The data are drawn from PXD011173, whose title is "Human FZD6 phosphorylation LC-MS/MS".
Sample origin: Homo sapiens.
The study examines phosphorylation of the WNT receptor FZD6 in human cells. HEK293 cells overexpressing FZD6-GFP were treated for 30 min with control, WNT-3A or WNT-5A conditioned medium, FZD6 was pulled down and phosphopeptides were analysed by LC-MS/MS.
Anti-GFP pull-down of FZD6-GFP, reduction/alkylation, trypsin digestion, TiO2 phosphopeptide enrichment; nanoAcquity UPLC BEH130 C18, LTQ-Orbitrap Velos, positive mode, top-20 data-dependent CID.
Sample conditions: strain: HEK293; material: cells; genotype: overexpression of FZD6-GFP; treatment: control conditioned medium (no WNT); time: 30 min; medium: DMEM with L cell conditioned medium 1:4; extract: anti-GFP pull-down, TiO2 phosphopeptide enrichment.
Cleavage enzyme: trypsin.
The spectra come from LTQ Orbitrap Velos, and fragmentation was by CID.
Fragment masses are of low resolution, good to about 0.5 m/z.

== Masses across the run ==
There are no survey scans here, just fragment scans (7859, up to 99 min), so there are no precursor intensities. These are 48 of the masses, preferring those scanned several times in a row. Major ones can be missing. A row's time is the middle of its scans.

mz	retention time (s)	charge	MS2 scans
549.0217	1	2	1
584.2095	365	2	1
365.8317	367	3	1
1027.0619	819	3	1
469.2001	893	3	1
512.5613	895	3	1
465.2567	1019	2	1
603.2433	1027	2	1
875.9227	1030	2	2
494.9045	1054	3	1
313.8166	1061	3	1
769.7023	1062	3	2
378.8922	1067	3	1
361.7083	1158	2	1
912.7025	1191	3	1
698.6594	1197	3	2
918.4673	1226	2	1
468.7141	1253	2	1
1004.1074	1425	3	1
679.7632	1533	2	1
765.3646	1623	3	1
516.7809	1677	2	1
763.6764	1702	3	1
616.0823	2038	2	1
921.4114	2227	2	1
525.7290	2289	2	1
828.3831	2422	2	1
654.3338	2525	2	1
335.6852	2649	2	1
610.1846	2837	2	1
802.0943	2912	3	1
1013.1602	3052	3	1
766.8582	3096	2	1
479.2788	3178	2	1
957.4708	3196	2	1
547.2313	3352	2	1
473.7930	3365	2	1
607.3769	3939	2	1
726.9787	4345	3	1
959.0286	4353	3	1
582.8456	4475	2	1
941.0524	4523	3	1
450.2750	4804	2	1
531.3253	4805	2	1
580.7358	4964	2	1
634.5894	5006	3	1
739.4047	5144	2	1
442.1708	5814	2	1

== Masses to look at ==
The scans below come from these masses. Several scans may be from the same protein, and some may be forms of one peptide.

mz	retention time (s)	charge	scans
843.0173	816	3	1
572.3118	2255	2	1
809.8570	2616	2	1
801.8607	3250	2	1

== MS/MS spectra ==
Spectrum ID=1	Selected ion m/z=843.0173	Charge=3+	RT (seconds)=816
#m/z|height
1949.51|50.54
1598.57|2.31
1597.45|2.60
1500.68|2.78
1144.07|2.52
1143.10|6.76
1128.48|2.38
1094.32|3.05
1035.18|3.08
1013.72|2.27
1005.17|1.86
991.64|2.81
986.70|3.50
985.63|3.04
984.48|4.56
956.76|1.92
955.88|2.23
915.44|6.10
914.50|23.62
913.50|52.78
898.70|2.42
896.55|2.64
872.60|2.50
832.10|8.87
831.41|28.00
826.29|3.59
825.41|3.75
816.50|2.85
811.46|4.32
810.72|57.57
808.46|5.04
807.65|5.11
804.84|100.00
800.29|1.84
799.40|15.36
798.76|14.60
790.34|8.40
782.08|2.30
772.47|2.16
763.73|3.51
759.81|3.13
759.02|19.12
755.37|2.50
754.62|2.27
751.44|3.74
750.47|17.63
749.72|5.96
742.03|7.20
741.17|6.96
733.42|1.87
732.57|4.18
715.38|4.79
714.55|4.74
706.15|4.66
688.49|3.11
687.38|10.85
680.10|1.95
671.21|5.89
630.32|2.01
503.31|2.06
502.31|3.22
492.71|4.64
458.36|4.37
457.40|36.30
Matches: {"QNSESGEKNEGS(ph)ESAPEGQAQQR": "favoured, 75%", "QNSESGEKNEGSES(ph)APEGQAQQR": "outside chance, 10%", "QNSES(ph)GEKNEGSESAPEGQAQQR": "outside chance, 10%"}
Localization is not certain.
Interpreted peaks for the first candidate: y4 502.31, y5 +Q 630.32, y6 +G 687.38, y7 +E 816.50, y8 +P 913.50, y8^2 457.40, y9 +A 984.48, y9^2 492.71, y16^2 898.70, y18^2 +GE 991.64, y19^2 +S 1035.18, y21^2 +SE 1143.10, b14^2 772.47, b19^2 1013.72, y15-18^2 825.41, y21-98^2 1094.32, b7-17 715.38, b13-98^2 680.10, b15-98^2 759.02, b15-18^2 798.76, y7-17 or b15-17^2 799.40, precursor-98^3 810.72, y6+i 688.49, y8+i 914.50, y9+i 985.63

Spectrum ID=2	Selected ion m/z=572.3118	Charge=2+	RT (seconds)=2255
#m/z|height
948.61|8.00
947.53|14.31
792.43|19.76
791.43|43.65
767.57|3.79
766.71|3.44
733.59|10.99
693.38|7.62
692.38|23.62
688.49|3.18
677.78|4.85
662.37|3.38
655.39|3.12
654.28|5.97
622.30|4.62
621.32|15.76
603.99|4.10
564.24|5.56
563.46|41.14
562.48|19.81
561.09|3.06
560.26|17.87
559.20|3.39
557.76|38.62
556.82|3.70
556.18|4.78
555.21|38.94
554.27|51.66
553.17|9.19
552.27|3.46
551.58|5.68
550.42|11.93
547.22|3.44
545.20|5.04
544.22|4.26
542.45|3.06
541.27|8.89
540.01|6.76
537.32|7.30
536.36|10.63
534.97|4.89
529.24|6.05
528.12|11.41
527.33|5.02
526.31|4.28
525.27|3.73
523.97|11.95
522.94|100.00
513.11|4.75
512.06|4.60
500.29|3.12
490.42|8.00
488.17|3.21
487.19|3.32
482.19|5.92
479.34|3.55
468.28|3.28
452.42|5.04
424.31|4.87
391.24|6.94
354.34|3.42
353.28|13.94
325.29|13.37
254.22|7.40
Matches: {"RPVAMVM(ox)PAR": "probable, 85%"}
Interpreted peaks: y4 490.42, y7 +AMV 791.43, b2 +RP 254.22, b3 +V 353.28, b4 +A 424.31, a5 527.33, a3 or y3-18 325.29, precursor-18^2 563.46, b3+i 354.34, y7+i 792.43

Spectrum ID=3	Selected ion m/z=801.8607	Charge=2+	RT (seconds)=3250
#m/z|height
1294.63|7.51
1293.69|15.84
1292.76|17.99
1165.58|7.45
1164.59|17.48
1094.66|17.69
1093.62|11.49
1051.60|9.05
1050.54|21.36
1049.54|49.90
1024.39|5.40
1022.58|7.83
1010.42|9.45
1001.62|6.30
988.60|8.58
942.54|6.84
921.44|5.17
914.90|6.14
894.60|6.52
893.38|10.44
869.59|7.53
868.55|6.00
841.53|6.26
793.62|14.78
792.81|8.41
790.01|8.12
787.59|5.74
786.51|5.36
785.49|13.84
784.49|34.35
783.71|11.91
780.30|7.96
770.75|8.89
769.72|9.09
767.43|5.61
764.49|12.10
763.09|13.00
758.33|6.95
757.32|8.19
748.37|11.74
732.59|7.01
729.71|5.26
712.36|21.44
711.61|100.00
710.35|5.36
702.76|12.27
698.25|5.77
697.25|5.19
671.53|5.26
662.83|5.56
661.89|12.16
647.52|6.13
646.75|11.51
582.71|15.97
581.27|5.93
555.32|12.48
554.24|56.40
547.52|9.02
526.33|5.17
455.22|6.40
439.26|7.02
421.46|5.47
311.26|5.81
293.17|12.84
Matches: {"DHAMVPLEEAAQEY": "secure, 99%"}
Interpreted peaks: y2 +EY 311.26, y3 +Q 439.26, y5 +AA 581.27, y6 +E 710.35, y9 +PLE 1049.54, b4 455.22, b5 +V 554.24, b7 +PL 764.49, b8 +E 893.38, b9 +E 1022.58, b10 +A 1093.62, b10^2 547.52, b11 +A 1164.59, b12 +Q 1292.76, b13^2 +E 711.61, y2-18 293.17, a5 526.33, precursor-18^2 792.81, b5+i 555.32, y9+i 1050.54, b11+i 1165.58, b12+i 1293.69

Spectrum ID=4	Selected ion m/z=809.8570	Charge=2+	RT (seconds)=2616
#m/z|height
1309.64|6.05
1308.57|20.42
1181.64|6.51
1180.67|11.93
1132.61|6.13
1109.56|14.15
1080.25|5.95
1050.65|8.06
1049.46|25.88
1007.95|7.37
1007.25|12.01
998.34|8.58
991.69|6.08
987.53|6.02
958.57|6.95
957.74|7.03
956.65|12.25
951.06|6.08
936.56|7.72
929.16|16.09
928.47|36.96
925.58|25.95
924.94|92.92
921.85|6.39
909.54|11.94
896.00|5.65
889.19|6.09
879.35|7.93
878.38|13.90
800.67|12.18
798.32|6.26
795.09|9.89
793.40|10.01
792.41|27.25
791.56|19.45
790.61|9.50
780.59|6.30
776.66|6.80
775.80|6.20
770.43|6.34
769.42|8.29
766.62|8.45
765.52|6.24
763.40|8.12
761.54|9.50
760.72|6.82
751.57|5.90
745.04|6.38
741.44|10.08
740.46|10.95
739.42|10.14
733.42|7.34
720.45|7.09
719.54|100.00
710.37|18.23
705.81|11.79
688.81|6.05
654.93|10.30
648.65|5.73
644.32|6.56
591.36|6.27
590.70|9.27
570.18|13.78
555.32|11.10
Relative to scan 3, this peptide measures about 15.99 Da heavier. Shared peaks include scan 3's y6 and y9. Moved by the same mass: scan 3's b5 to 570.18, b7 to 780.59, b8 to 909.54, b10 to 1109.56, b11 to 1180.67.
Matches: {"DHAM(ox)VPLEEAAQEY": "probable, 95%"}
Interpreted peaks: y6 710.37, y9 +PLE 1049.46, b5 570.18, b7 +PL 780.59, b8 +E 909.54, b10 +EA 1109.56, b11 +A 1180.67, b12 +Q 1308.57, b13^2 +E 719.54, y9+i 1050.65, b11+i 1181.64, b12+i 1309.64

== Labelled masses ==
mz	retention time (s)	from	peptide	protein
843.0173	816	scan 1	QNSESGEKNEGS(ph)ESAPEGQAQQR (site uncertain)	YBX1
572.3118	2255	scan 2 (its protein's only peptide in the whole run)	RPVAMVM(ox)PAR	PLEC (rests on one peptide)
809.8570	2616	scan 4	DHAM(ox)VPLEEAAQEY	TRIM21
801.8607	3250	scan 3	DHAMVPLEEAAQEY	TRIM21